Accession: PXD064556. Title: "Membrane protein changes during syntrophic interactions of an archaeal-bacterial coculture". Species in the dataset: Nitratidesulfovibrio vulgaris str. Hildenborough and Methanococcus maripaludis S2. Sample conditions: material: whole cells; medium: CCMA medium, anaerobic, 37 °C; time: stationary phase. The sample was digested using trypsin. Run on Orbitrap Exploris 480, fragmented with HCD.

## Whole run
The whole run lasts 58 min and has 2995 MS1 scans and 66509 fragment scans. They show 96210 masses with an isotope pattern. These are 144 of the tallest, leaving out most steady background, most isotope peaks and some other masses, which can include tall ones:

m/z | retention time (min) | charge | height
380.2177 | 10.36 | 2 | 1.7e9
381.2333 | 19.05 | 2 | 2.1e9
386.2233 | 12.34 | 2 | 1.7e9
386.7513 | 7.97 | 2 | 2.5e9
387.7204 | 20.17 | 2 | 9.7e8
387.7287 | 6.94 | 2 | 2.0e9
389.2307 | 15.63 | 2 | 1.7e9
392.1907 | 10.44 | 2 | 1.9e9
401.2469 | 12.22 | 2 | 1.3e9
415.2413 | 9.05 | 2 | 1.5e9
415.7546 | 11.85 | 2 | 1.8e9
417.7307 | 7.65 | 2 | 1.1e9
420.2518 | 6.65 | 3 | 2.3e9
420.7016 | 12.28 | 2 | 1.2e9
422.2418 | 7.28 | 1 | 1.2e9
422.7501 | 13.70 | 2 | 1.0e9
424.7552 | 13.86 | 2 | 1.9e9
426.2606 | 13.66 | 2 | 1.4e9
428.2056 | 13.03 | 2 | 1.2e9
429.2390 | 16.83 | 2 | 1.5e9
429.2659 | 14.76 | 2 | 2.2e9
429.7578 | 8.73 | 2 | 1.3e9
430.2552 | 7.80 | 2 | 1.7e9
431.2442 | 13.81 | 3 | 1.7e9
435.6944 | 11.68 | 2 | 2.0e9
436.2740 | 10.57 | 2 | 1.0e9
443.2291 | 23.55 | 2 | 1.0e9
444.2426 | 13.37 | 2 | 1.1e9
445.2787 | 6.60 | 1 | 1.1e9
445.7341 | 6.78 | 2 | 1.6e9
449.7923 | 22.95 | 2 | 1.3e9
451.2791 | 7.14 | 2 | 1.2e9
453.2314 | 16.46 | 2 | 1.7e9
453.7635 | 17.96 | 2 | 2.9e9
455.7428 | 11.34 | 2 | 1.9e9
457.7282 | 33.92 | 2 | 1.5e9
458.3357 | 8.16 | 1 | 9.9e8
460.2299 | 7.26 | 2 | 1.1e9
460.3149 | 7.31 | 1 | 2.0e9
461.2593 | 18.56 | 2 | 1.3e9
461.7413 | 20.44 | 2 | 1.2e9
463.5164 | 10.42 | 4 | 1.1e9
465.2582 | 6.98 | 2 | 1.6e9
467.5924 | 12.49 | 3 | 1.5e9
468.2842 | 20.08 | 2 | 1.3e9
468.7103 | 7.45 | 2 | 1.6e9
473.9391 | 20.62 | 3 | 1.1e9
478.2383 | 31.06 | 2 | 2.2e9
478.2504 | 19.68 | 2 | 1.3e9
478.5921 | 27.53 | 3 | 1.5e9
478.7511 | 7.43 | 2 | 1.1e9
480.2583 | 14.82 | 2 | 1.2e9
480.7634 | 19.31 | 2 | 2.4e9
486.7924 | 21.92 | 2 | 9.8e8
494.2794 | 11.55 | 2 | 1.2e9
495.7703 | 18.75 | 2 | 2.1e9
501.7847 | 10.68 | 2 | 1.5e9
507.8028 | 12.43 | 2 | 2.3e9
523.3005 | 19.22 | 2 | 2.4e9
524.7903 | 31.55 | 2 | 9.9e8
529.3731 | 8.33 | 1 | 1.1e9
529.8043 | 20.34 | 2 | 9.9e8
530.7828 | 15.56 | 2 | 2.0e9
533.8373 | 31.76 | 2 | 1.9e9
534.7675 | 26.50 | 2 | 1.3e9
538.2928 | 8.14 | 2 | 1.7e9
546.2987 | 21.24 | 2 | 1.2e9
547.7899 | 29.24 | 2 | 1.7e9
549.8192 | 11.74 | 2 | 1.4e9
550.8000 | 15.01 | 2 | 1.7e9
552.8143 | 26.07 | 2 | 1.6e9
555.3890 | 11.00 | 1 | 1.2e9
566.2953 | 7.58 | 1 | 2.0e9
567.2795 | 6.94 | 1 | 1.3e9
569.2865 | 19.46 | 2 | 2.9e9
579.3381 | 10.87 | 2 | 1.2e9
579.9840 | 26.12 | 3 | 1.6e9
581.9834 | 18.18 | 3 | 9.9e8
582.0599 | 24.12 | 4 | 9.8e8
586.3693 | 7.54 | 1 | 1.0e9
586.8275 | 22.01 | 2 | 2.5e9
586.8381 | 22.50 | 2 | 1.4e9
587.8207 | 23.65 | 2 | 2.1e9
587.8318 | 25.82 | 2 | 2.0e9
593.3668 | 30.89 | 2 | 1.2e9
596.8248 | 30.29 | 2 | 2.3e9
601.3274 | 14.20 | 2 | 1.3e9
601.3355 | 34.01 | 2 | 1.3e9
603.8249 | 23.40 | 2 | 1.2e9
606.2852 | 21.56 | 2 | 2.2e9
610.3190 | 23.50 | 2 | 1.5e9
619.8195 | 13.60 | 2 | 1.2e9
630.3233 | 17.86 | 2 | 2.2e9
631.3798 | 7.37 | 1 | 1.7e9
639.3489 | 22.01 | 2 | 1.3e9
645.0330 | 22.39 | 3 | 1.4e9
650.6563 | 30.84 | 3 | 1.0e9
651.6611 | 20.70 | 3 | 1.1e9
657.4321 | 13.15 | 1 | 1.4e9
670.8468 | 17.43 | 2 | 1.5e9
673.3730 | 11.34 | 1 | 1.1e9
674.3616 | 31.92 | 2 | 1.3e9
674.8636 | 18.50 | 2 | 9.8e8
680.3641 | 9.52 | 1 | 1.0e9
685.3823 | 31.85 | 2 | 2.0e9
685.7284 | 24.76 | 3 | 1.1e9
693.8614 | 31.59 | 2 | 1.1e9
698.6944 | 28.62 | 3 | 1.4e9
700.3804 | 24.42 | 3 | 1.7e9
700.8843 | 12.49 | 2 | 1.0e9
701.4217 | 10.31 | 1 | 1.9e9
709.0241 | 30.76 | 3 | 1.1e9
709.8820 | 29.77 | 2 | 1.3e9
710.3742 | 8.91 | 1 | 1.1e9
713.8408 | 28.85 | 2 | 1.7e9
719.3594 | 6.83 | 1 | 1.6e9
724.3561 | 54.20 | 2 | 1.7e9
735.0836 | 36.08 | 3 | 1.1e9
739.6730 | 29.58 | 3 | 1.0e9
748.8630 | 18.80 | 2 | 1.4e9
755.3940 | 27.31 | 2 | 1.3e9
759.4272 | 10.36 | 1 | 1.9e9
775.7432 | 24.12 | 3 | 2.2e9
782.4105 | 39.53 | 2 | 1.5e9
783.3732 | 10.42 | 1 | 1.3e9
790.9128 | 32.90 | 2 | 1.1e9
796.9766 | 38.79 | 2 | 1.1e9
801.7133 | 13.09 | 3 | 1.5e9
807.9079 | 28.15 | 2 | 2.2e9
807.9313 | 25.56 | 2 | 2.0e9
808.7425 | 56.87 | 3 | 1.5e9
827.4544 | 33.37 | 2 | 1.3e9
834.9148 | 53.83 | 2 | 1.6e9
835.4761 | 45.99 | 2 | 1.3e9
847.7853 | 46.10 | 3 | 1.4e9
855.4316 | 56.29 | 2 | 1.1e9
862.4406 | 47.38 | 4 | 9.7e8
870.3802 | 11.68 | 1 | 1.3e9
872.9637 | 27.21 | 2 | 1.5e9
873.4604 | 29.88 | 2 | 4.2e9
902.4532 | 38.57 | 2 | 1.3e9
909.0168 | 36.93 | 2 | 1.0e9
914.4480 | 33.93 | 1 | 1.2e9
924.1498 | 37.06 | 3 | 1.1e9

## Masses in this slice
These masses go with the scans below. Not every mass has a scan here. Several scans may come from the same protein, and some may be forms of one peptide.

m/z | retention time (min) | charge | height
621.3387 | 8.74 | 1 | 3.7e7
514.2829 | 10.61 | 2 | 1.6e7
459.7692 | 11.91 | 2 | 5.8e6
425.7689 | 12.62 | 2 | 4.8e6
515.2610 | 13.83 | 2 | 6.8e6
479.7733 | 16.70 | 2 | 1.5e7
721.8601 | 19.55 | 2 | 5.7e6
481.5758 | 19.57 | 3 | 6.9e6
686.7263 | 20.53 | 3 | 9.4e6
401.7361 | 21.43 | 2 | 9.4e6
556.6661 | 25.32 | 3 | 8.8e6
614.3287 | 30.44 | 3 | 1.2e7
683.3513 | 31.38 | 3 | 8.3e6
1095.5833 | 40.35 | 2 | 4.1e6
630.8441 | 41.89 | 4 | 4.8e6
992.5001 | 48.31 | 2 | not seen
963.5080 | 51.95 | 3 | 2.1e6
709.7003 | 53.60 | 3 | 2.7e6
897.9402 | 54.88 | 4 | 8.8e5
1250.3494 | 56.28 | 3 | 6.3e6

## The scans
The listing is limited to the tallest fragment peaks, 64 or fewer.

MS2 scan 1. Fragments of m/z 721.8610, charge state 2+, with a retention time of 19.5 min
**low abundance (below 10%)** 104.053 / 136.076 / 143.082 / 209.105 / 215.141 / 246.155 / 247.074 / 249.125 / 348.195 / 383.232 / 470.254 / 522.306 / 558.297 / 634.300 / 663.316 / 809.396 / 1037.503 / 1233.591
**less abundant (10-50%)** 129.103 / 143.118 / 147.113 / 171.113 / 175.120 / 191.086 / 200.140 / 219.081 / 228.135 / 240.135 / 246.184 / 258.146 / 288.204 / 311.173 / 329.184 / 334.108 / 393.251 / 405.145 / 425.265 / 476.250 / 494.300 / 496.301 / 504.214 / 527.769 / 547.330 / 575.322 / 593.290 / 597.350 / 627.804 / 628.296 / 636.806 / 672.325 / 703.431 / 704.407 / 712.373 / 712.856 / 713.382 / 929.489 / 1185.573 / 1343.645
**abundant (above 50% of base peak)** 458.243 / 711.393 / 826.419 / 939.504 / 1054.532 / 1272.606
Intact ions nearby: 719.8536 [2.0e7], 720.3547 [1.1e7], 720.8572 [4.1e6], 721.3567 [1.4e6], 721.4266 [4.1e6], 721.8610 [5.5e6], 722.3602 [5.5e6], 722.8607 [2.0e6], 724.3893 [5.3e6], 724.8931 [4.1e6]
Candidate sequences:
1. VASMDLDNTAHLR, 99%
From: NeuB family protein (DVU_3008, Q726U8, Nitratidesulfovibrio vulgaris)
Fragment matches:
m/z 175.120: y1
m/z 288.204: y2
m/z 425.265: y3
m/z 496.301: y4
m/z 597.350: y5
m/z 711.393: y6
m/z 826.419: y7
m/z 939.504: y8
m/z 470.254: y8++
m/z 1054.532: y9
m/z 527.769: y9++
m/z 1185.573: y10
m/z 593.290: y10++
m/z 1272.606: y11
m/z 636.806: y11++
m/z 1343.645: y12
m/z 672.325: y12++
m/z 171.113: b2
m/z 258.146: b3
m/z 504.214: b5
m/z 809.396: y7-NH3
m/z 1037.503: y9-NH3
m/z 627.804: y11-H2O++
m/z 628.296: y11-NH3++
m/z 663.316: y12-H2O++
m/z 240.135: b3-H2O
m/z 143.118: a2
m/z 712.856: precursor-H2O++
m/z 191.086: internal SM-CO
m/z 209.105: internal AH
m/z 219.081: internal SM
m/z 247.074: internal MD
m/z 334.108: internal SMD
m/z 405.145: internal ASMD
m/z 104.053: Imm-M

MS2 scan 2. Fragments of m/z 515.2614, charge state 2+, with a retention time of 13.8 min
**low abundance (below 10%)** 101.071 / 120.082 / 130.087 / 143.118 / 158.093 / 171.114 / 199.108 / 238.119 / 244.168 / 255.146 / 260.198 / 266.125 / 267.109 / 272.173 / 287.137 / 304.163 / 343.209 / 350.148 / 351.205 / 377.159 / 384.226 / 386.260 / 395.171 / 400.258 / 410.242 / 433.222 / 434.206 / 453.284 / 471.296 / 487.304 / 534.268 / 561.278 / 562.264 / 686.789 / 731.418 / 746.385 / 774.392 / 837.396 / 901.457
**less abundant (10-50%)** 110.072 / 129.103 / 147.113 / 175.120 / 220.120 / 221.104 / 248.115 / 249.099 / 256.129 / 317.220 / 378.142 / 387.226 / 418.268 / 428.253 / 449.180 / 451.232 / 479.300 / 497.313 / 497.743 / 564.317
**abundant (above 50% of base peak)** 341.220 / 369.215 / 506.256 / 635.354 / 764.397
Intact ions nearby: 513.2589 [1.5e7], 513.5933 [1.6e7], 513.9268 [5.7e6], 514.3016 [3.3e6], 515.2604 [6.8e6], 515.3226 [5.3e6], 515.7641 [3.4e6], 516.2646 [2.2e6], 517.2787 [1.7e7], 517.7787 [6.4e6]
Candidate sequences:
1. QHEALFER, 99%
From: NeuB family protein (DVU_3008, Q726U8, Nitratidesulfovibrio vulgaris)
Fragment matches:
m/z 175.120: y1
m/z 304.163: y2
m/z 451.232: y3
m/z 564.317: y4
m/z 635.354: y5
m/z 764.397: y6
m/z 901.457: y7
m/z 266.125: b2
m/z 395.171: b3
m/z 158.093: y1-NH3
m/z 287.137: y2-NH3
m/z 433.222: y3-H2O
m/z 434.206: y3-NH3
m/z 746.385: y6-H2O
m/z 248.115: b2-H2O
m/z 249.099: b2-NH3
m/z 377.159: b3-H2O
m/z 378.142: b3-NH3
m/z 449.180: b4-NH3
m/z 561.278: b5-H2O
m/z 562.264: b5-NH3
m/z 837.396: b7-H2O
m/z 101.071: a1
m/z 506.256: precursor-H2O++
m/z 267.109: internal HE
m/z 110.072: Imm-H
m/z 120.082: Imm-F

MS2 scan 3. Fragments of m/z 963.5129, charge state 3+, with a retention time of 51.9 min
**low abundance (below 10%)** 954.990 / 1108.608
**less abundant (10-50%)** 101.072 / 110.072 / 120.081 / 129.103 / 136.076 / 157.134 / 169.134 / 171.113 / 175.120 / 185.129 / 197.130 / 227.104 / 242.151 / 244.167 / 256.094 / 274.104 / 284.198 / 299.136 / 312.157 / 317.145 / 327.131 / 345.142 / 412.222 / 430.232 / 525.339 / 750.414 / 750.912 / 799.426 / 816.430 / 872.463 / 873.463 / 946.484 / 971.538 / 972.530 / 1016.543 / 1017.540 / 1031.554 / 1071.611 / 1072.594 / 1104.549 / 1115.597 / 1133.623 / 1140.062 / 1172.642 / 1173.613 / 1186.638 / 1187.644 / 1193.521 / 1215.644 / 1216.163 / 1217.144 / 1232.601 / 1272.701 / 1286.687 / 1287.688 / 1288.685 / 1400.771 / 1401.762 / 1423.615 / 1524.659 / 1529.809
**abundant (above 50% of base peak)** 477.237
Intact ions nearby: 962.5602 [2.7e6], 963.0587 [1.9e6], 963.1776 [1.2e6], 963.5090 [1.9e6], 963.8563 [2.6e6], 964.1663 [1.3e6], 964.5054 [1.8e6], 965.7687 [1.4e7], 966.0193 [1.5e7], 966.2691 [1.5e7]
Candidate sequences: no reliable match

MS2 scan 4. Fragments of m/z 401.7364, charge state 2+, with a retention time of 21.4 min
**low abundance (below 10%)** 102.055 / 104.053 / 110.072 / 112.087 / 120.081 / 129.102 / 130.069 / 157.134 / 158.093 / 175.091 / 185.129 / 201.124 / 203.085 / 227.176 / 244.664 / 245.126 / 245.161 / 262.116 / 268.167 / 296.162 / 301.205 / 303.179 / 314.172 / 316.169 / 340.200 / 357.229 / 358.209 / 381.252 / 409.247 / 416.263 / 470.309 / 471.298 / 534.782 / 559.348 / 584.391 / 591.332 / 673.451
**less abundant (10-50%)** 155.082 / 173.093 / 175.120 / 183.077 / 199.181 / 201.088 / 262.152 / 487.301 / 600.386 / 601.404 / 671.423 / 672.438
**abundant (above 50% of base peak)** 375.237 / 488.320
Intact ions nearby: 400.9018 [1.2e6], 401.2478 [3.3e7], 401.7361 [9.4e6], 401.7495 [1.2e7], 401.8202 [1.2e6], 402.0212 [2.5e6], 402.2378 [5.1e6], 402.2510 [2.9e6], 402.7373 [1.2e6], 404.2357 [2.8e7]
Candidate sequences:
1. MALALGAR, 99%
From: NeuB family protein (DVU_3008, Q726U8, Nitratidesulfovibrio vulgaris)
Fragment matches:
m/z 175.120: y1
m/z 303.179: y3
m/z 416.263: y4
m/z 487.301: y5
m/z 600.386: y6
m/z 671.423: y7
m/z 203.085: b2
m/z 316.169: b3
m/z 158.093: y1-NH3
m/z 175.091: a2
m/z 104.053: Imm-M
m/z 112.087: Imm-R-NH3

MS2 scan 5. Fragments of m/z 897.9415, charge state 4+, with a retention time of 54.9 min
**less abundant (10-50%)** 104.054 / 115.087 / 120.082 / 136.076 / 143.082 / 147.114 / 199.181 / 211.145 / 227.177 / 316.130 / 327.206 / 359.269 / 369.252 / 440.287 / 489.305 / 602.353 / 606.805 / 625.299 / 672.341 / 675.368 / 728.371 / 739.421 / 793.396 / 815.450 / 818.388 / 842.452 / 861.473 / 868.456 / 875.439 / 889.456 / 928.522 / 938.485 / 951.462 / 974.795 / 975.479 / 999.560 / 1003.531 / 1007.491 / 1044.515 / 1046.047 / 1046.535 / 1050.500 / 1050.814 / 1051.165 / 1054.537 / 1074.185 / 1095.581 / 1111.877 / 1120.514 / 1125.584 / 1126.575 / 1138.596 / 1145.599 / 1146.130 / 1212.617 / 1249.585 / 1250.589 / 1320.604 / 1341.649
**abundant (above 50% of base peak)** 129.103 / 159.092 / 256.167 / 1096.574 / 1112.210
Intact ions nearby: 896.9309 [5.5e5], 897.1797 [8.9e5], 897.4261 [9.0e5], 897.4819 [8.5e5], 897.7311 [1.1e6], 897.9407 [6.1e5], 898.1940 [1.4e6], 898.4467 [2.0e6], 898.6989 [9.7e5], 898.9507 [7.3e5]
Candidate sequences:
1. AAIIAEVGLNHGGDADLAWEMIESAWEHGADLVK, 90%
From: NeuB family protein (DVU_3008, Q726U8, Nitratidesulfovibrio vulgaris)
Fragment matches:
m/z 147.114: y1
m/z 359.269: y3
m/z 602.353: y6
m/z 739.421: y7
m/z 868.456: y8
m/z 1054.537: y9
m/z 1125.584: y10
m/z 1212.617: y11
m/z 606.805: y11++
m/z 1341.649: y12
m/z 793.396: y14++
m/z 1250.589: y23++
m/z 1007.491: y28+++
m/z 1050.500: y29+++
m/z 1074.185: y30+++
m/z 1111.877: y31+++
m/z 143.082: b2
m/z 256.167: b3
m/z 369.252: b4
m/z 440.287: b5
m/z 129.103: y1-H2O
m/z 115.087: a2
m/z 199.181: internal II-CO
m/z 227.177: internal II
m/z 316.130: internal WE
m/z 104.054: Imm-M
m/z 159.092: Imm-W
m/z 1112.210: y31+++ 13C
Probably mixed in: AMLQDIAVLTGGQVVSEDMGIKLENISVADLGTAK [z=4] - y5 489.305, b6 672.341, y7 675.368, b8 842.452, y9 861.473

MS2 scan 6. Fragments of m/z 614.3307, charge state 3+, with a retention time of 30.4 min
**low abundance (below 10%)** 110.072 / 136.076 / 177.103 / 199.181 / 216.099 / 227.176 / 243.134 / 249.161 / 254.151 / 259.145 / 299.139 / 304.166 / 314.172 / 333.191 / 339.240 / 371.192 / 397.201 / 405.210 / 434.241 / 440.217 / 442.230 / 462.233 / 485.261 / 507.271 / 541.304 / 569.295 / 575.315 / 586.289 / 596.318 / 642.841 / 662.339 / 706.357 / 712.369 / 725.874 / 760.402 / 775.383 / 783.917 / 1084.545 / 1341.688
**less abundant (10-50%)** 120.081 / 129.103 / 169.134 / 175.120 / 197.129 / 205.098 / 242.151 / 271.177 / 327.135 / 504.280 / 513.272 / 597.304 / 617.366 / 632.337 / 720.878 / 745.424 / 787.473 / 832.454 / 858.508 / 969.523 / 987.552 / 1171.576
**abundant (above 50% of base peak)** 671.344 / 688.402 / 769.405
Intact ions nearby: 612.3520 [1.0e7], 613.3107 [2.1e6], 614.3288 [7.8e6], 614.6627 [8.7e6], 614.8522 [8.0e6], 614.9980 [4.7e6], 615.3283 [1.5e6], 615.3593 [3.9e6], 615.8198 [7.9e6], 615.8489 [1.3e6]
Candidate sequences:
1. FGVPVGLSDHSLGLEASR, 99%
From: NeuB family protein (DVU_3008, Q726U8, Nitratidesulfovibrio vulgaris)
Fragment matches:
m/z 175.120: y1
m/z 333.191: y3
m/z 462.233: y4
m/z 575.315: y5
m/z 632.337: y6
m/z 745.424: y7
m/z 832.454: y8
m/z 969.523: y9
m/z 485.261: y9++
m/z 1084.545: y10
m/z 1171.576: y11
m/z 586.289: y11++
m/z 642.841: y12++
m/z 1341.688: y13
m/z 671.344: y13++
m/z 720.878: y14++
m/z 769.405: y15++
m/z 513.272: y15+++
m/z 205.098: b2
m/z 304.166: b3
m/z 662.339: y13-H2O++
m/z 712.369: y14-NH3++
m/z 760.402: y15-H2O++
m/z 596.318: b12-H2O++
m/z 177.103: a2
m/z 169.134: internal VP-CO
m/z 197.129: internal VP
m/z 243.134: internal LE
m/z 254.151: internal GVP
m/z 314.172: internal LEA
m/z 569.295: internal PVGLSD
m/z 110.072: Imm-H
m/z 120.081: Imm-F
Probably mixed in: GALEAVAIVTER [z=2] - b3 242.151, b4 371.192, y3 405.210, b5 442.230, y4 504.280, b6 541.304, y5 617.366, y6 688.402, y7 787.473, y8 858.508, y9 987.552

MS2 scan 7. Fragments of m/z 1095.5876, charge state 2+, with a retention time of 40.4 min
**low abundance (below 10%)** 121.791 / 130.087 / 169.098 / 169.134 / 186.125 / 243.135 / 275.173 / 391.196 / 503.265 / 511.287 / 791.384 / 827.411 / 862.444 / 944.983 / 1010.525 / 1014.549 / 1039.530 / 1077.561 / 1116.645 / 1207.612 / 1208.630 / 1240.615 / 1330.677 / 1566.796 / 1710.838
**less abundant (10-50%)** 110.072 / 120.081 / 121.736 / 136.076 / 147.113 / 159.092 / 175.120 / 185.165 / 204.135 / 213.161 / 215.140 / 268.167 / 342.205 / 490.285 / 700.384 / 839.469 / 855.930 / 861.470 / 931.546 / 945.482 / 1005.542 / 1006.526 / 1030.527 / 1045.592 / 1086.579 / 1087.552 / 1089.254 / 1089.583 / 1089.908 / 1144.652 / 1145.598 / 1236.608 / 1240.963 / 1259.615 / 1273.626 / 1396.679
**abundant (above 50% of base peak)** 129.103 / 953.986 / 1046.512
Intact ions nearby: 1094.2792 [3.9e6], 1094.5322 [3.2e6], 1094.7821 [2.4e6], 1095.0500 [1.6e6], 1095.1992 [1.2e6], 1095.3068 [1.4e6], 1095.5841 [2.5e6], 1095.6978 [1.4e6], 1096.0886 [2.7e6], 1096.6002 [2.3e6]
Candidate sequences: no reliable match

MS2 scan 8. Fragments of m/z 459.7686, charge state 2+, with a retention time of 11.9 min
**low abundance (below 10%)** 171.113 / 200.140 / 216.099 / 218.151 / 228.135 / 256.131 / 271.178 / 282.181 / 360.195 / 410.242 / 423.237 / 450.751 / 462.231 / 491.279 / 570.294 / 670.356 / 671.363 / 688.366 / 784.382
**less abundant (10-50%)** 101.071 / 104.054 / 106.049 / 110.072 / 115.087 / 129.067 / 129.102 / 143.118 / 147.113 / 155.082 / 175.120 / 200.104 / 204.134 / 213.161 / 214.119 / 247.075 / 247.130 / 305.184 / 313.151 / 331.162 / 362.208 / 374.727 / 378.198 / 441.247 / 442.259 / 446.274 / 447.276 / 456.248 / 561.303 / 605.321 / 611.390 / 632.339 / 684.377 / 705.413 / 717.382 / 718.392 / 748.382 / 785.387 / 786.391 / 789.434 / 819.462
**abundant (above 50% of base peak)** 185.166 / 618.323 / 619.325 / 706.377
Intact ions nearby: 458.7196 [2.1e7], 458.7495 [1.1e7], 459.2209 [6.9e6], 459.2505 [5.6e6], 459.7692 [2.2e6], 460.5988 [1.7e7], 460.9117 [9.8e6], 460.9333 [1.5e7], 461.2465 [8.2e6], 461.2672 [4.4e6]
Candidate sequences:
1. VITNLSSGK, 99%
From: Coenzyme A biosynthesis bifunctional protein CoaBC (coaBC, Q6LWU8, Methanococcus maripaludis)
Fragment matches:
m/z 147.113: y1
m/z 204.134: y2
m/z 378.198: y4
m/z 491.279: y5
m/z 605.321: y6
m/z 706.377: y7
m/z 819.462: y8
m/z 213.161: b2
m/z 129.102: y1-H2O
m/z 688.366: y7-H2O
m/z 410.242: b4-H2O
m/z 185.166: a2
Probably mixed in: GAAVGDSLAR [z=2] - b2 129.067, y1 175.120, b3 200.104, y4 446.274, y5 561.303, y6 618.323

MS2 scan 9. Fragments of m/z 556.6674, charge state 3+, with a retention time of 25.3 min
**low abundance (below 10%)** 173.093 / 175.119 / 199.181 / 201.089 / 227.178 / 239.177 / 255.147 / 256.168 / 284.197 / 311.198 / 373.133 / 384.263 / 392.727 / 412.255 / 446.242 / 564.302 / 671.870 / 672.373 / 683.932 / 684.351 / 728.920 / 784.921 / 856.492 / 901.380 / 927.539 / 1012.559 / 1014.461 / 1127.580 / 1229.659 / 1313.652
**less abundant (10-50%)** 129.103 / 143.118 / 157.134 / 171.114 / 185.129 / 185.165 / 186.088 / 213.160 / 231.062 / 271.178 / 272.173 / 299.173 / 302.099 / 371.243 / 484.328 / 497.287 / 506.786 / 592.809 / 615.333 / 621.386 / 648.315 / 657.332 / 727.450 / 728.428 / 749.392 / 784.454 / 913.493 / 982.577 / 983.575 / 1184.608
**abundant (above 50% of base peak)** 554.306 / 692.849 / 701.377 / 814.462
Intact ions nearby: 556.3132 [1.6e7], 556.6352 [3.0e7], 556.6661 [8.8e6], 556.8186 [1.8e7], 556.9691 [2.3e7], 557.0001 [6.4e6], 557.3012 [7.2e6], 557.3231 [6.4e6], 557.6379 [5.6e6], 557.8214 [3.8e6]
Candidate sequences:
1. VLILSGGTAEPIDKVR, 65%
2. VLILSGGTAEPLDKVR, 25%
The I/L forms fit the peaks equally well.
From: Coenzyme A biosynthesis bifunctional protein CoaBC (coaBC, Q6LWU8, Methanococcus maripaludis)
Fragment matches, taking the likeliest candidate:
m/z 175.119: y1
m/z 727.450: y6
m/z 856.492: y7
m/z 927.539: y8
m/z 1229.659: y12
m/z 615.333: y12++
m/z 671.870: y13++
m/z 213.160: b2
m/z 185.165: a2
m/z 672.373: y13++ 13C
Probably mixed in: VAIAEGDVEYHIVPR [z=3] - b2 171.114, y2 272.173, b3 284.197, y3 371.243, y4 484.328, y5 621.386, y6 784.454, y7 913.493, y8 1012.559, y10 1184.608, y11 1313.652

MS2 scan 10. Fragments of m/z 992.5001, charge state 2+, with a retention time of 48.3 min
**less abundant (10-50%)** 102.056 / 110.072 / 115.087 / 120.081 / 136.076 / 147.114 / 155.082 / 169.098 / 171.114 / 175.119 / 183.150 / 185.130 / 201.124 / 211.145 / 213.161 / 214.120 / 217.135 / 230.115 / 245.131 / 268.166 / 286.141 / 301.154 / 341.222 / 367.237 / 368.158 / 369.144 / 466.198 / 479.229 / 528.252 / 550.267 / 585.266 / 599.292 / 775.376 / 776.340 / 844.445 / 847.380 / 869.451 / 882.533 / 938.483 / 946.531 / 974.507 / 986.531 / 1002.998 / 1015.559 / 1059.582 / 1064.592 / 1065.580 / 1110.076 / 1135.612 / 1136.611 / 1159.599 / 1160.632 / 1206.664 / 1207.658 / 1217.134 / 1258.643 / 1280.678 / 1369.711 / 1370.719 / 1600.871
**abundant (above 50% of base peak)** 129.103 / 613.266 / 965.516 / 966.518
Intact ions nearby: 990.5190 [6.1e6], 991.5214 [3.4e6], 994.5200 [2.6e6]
Candidate sequences: no confident match

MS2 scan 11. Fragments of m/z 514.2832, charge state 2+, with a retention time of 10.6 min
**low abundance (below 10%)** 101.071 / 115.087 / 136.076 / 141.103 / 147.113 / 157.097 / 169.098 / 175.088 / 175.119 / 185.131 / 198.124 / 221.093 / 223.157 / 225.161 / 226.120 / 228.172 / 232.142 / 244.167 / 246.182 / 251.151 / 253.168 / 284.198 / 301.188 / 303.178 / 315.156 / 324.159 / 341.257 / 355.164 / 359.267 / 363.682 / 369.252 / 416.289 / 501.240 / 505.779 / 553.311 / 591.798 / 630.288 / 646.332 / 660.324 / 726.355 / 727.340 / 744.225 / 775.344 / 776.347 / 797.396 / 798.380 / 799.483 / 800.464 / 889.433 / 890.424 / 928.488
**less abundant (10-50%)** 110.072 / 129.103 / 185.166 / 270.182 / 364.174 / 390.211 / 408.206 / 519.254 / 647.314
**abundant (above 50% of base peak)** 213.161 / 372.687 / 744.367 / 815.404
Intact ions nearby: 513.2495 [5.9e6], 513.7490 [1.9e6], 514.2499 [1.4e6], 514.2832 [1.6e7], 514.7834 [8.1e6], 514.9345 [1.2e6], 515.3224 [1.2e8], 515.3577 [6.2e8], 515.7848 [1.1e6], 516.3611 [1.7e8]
Candidate sequences:
1. VLAPQESAGR, 99%
From: NeuB family protein (DVU_3008, Q726U8, Nitratidesulfovibrio vulgaris)
Fragment matches:
m/z 175.119: y1
m/z 232.142: y2
m/z 303.178: y3
m/z 390.211: y4
m/z 519.254: y5
m/z 647.314: y6
m/z 324.159: y6++
m/z 744.367: y7
m/z 372.687: y7++
m/z 815.404: y8
m/z 408.206: y8++
m/z 928.488: y9
m/z 213.161: b2
m/z 284.198: b3
m/z 501.240: y5-H2O
m/z 630.288: y6-NH3
m/z 315.156: y6-H2O++
m/z 726.355: y7-H2O
m/z 727.340: y7-NH3
m/z 363.682: y7-H2O++
m/z 364.174: y7-NH3++
m/z 797.396: y8-H2O
m/z 798.380: y8-NH3
m/z 185.166: a2
m/z 141.103: internal AP-CO
m/z 169.098: internal AP
m/z 185.131: internal LA
m/z 198.124: internal PQ-CO
m/z 226.120: internal PQ
m/z 355.164: internal PQE
m/z 101.071: Imm-Q

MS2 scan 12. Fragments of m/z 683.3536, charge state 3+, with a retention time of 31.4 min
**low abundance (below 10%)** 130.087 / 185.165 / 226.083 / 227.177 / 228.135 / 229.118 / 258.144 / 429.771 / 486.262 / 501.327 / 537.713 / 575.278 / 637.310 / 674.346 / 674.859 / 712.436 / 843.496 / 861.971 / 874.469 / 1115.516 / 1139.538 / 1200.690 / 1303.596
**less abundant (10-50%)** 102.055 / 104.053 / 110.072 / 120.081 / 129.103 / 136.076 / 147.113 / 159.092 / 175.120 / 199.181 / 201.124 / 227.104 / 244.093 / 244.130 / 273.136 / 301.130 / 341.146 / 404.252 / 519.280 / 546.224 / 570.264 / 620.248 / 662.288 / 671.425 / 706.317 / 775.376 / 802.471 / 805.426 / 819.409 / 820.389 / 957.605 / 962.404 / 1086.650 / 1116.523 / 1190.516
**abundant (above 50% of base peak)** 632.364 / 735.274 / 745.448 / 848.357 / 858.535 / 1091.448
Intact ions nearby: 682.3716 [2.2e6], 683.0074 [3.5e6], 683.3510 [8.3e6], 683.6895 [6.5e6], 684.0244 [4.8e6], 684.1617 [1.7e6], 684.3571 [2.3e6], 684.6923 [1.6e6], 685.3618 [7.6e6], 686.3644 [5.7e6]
Candidate sequences:
1. HYFGDDLNEVLIIDKEK, 99%
From: Coenzyme A biosynthesis bifunctional protein CoaBC (coaBC, Q6LWU8, Methanococcus maripaludis)
Fragment matches:
m/z 147.113: y1
m/z 404.252: y3
m/z 519.280: y4
m/z 632.364: y5
m/z 745.448: y6
m/z 858.535: y7
m/z 429.771: y7++
m/z 957.605: y8
m/z 1086.650: y9
m/z 1200.690: y10
m/z 874.469: y15++
m/z 301.130: b2
m/z 620.248: b5
m/z 735.274: b6
m/z 848.357: b7
m/z 962.404: b8
m/z 1091.448: b9
m/z 546.224: b9++
m/z 1190.516: b10
m/z 1303.596: b11
m/z 129.103: y1-H2O
m/z 130.087: y1-NH3
m/z 258.144: y2-H2O
m/z 537.713: b9-NH3++
m/z 273.136: a2
m/z 199.181: internal LI-CO
m/z 201.124: internal DL-CO
m/z 226.083: internal NE-H2O
m/z 227.177: internal LI
m/z 228.135: internal LN
m/z 229.118: internal DL
m/z 244.093: internal NE
m/z 244.130: internal DK
m/z 102.055: Imm-E
m/z 110.072: Imm-H
m/z 120.081: Imm-F
m/z 136.076: Imm-Y
Probably mixed in: RFDNEIPENILMDANQK [z=3] - y5 575.278, b5 662.288, y6 706.317, b6 775.376, y7 819.409, b9 1115.516

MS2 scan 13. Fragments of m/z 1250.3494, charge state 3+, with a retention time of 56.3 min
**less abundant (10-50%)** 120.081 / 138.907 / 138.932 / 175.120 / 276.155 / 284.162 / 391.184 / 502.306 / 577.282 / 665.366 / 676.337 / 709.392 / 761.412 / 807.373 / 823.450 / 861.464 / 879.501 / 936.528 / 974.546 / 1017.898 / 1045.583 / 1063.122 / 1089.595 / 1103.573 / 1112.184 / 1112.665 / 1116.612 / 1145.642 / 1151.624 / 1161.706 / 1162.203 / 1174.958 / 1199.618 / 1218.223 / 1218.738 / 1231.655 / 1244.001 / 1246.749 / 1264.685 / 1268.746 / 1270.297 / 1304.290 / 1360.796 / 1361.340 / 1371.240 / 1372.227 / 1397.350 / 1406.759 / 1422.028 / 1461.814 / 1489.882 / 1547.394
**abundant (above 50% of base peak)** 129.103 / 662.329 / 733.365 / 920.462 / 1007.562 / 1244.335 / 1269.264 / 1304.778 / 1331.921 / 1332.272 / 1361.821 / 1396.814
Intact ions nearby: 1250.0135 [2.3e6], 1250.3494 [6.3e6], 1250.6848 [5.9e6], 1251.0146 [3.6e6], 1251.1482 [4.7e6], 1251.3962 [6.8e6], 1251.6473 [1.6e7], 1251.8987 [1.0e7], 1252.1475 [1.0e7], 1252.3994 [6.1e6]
Candidate sequences: no confident match

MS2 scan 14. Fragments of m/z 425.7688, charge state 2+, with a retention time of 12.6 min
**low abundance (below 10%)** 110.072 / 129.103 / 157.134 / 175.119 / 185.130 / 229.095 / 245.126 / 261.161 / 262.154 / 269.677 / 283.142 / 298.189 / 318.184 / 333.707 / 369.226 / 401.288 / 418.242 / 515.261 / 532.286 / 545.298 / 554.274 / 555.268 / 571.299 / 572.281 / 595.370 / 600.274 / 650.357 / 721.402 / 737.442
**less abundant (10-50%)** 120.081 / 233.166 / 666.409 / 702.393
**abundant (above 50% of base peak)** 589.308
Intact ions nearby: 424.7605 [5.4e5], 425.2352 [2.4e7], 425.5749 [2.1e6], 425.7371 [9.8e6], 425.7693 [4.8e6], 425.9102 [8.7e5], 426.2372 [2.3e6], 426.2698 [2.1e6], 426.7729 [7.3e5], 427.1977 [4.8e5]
Candidate sequences:
1. LAAGHILR, 99%
From: NeuB family protein (DVU_3008, Q726U8, Nitratidesulfovibrio vulgaris)
Fragment matches:
m/z 175.119: y1
m/z 401.288: y3
m/z 269.677: y4++
m/z 595.370: y5
m/z 298.189: y5++
m/z 666.409: y6
m/z 333.707: y6++
m/z 737.442: y7
m/z 369.226: y7++
m/z 185.130: b2
m/z 261.161: y4-NH3++
m/z 157.134: a2
m/z 110.072: Imm-H
Probably mixed in: FIGNGVSR [z=2] - y2 262.154, b3 318.184, y4 418.242, y5 532.286, y6 589.308, y7 702.393

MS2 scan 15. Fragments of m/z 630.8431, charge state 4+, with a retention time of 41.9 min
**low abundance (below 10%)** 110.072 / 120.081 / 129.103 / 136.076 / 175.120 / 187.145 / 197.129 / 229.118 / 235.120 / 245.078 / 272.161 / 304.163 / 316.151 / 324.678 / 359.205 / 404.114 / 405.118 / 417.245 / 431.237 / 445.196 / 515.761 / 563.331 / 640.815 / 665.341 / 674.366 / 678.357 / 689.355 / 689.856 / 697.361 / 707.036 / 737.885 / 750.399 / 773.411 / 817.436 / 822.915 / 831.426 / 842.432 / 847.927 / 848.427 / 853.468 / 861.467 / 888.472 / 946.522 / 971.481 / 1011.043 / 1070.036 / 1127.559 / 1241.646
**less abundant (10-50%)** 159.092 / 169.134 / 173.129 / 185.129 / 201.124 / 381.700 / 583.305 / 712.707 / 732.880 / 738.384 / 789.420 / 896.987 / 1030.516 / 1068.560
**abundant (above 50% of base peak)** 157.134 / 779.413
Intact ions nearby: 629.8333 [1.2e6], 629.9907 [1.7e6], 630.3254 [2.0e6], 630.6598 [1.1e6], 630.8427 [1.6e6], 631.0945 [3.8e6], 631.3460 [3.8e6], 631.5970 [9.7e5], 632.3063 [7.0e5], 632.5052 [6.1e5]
Candidate sequences:
1. AISIDEVSKLAIDVFSDRKEER, 99%
From: Coenzyme A biosynthesis bifunctional protein CoaBC (coaBC, Q6LWU8, Methanococcus maripaludis)
Fragment matches:
m/z 175.120: y1
m/z 304.163: y2
m/z 359.205: y5++
m/z 583.305: y9++
m/z 640.815: y10++
m/z 697.361: y11++
m/z 732.880: y12++
m/z 789.420: y13++
m/z 853.468: y14++
m/z 896.987: y15++
m/z 946.522: y16++
m/z 1011.043: y17++
m/z 674.366: y17+++
m/z 1068.560: y18++
m/z 712.707: y18+++
m/z 750.399: y19+++
m/z 779.413: y20+++
m/z 185.129: b2
m/z 272.161: b3
m/z 888.472: y15-NH3++
m/z 157.134: a2
m/z 173.129: internal IS-CO
m/z 201.124: internal IS
m/z 229.118: internal ID
m/z 245.078: internal DE
m/z 316.151: internal SID
m/z 445.196: internal SIDE
m/z 120.081: Imm-F

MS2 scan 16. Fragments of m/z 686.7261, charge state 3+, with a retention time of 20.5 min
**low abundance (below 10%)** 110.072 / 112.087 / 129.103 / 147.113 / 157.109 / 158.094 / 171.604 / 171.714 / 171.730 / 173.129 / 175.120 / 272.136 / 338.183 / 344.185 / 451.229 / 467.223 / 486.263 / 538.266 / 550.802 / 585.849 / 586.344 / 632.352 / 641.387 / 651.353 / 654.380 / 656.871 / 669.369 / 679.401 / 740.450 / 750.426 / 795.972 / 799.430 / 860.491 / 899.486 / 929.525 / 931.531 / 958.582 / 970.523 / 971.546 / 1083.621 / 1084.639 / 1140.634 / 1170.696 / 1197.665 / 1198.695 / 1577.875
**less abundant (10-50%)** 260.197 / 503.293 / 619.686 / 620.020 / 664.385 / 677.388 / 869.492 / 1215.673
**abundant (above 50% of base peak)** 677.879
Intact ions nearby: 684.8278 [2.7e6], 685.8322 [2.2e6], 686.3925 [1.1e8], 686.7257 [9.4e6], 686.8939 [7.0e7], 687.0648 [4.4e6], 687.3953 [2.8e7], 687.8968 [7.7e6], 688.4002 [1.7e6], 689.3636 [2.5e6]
Candidate sequences: unidentified
Several fragments fit a peptide of similar m/z: RVGQSIVETIGGR [z=2] - y1 175.120, y5 503.293, b10 1083.621, b11 1140.634, b12 1197.665, y12 1215.673

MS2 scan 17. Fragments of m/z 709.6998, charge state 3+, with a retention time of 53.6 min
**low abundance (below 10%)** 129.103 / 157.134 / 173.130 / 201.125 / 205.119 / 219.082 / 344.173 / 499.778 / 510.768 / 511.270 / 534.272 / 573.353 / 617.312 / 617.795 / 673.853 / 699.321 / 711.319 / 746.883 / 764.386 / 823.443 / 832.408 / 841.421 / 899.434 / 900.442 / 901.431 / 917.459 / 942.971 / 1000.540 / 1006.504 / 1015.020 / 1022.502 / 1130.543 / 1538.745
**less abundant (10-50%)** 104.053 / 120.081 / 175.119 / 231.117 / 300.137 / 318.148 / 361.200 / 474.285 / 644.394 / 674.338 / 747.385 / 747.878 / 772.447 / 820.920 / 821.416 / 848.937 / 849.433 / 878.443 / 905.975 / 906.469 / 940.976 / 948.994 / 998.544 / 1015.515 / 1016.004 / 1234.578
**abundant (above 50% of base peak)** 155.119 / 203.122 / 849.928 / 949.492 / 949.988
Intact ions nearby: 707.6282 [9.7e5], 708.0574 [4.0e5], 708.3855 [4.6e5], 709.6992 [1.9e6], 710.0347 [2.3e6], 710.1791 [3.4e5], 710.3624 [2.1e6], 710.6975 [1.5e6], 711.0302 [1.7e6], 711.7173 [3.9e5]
Candidate sequences: none found

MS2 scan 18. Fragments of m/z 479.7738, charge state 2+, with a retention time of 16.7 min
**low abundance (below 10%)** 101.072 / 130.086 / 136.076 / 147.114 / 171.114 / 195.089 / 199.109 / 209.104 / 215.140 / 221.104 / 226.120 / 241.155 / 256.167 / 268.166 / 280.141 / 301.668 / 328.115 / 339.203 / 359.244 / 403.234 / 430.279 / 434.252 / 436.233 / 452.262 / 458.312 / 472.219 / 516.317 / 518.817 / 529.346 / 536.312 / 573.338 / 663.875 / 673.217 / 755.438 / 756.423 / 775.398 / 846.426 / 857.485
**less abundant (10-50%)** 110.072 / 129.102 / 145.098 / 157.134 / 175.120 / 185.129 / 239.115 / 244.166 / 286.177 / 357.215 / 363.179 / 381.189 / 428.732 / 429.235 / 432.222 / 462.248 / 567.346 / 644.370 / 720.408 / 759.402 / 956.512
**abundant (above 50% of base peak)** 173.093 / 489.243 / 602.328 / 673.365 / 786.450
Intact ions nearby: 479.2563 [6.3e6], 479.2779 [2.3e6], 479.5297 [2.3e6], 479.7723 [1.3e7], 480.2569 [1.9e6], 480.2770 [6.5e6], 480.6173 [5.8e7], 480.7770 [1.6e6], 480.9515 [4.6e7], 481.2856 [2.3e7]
Candidate sequences:
1. TALALGGAER, 99%
From: NeuB family protein (DVU_3008, Q726U8, Nitratidesulfovibrio vulgaris)
Fragment matches:
m/z 175.120: y1
m/z 432.222: y4
m/z 489.243: y5
m/z 602.328: y6
m/z 301.668: y6++
m/z 673.365: y7
m/z 786.450: y8
m/z 857.485: y9
m/z 173.093: b2
m/z 286.177: b3
m/z 357.215: b4
m/z 472.219: y5-NH3
m/z 268.166: b3-H2O
m/z 339.203: b4-H2O
m/z 145.098: a2
m/z 157.134: internal AL-CO
m/z 171.114: internal LG
m/z 185.129: internal AL
m/z 256.167: internal ALA
Probably mixed in: TPDDVAALR [z=2] - b2 199.109, y3 359.244, y4 430.279, y5 529.346, y7 759.402

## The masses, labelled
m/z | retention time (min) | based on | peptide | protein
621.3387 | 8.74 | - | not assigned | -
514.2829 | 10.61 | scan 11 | VLAPQESAGR | NeuB family protein (Q726U8)
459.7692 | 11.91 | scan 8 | VITNLSSGK | coaBC
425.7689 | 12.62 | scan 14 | LAAGHILR | NeuB family protein (Q726U8)
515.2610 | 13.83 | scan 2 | QHEALFER | NeuB family protein (Q726U8)
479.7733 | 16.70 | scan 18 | TALALGGAER | NeuB family protein (Q726U8)
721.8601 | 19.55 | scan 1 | VASMDLDNTAHLR | NeuB family protein (Q726U8)
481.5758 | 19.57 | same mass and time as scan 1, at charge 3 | VASMDLDNTAHLR | NeuB family protein (Q726U8)
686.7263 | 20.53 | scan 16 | not assigned | -
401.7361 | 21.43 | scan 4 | MALALGAR | NeuB family protein (Q726U8)
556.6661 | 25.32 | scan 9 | VLILSGGTAEPIDKVR (I or L uncertain) | coaBC
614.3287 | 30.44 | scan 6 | FGVPVGLSDHSLGLEASR | NeuB family protein (Q726U8)
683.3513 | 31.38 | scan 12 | HYFGDDLNEVLIIDKEK | coaBC
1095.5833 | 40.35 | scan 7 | not assigned | -
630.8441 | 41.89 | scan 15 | AISIDEVSKLAIDVFSDRKEER | coaBC
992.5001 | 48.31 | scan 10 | not assigned | -
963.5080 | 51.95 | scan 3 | not assigned | -
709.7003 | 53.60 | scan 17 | not assigned | -
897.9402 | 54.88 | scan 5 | AAIIAEVGLNHGGDADLAWEMIESAWEHGADLVK | NeuB family protein (Q726U8)
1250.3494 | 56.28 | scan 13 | not assigned | -

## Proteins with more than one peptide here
- Scans 1, 2, 4, 5, 6, 11, 14 and 18: 8 peptides of NeuB family protein (DVU_3008, Q726U8, Nitratidesulfovibrio vulgaris). These scans cover residues 22-55, 84-91, 122-134, 198-223, 263-282 and 295-302 of its 358 residues.
- Scans 8, 9, 12 and 15: 4 peptides of Coenzyme A biosynthesis bifunctional protein CoaBC (coaBC, Q6LWU8, Methanococcus maripaludis). These scans cover residues 168-189, 192-216 and 358-374 of its 396 residues.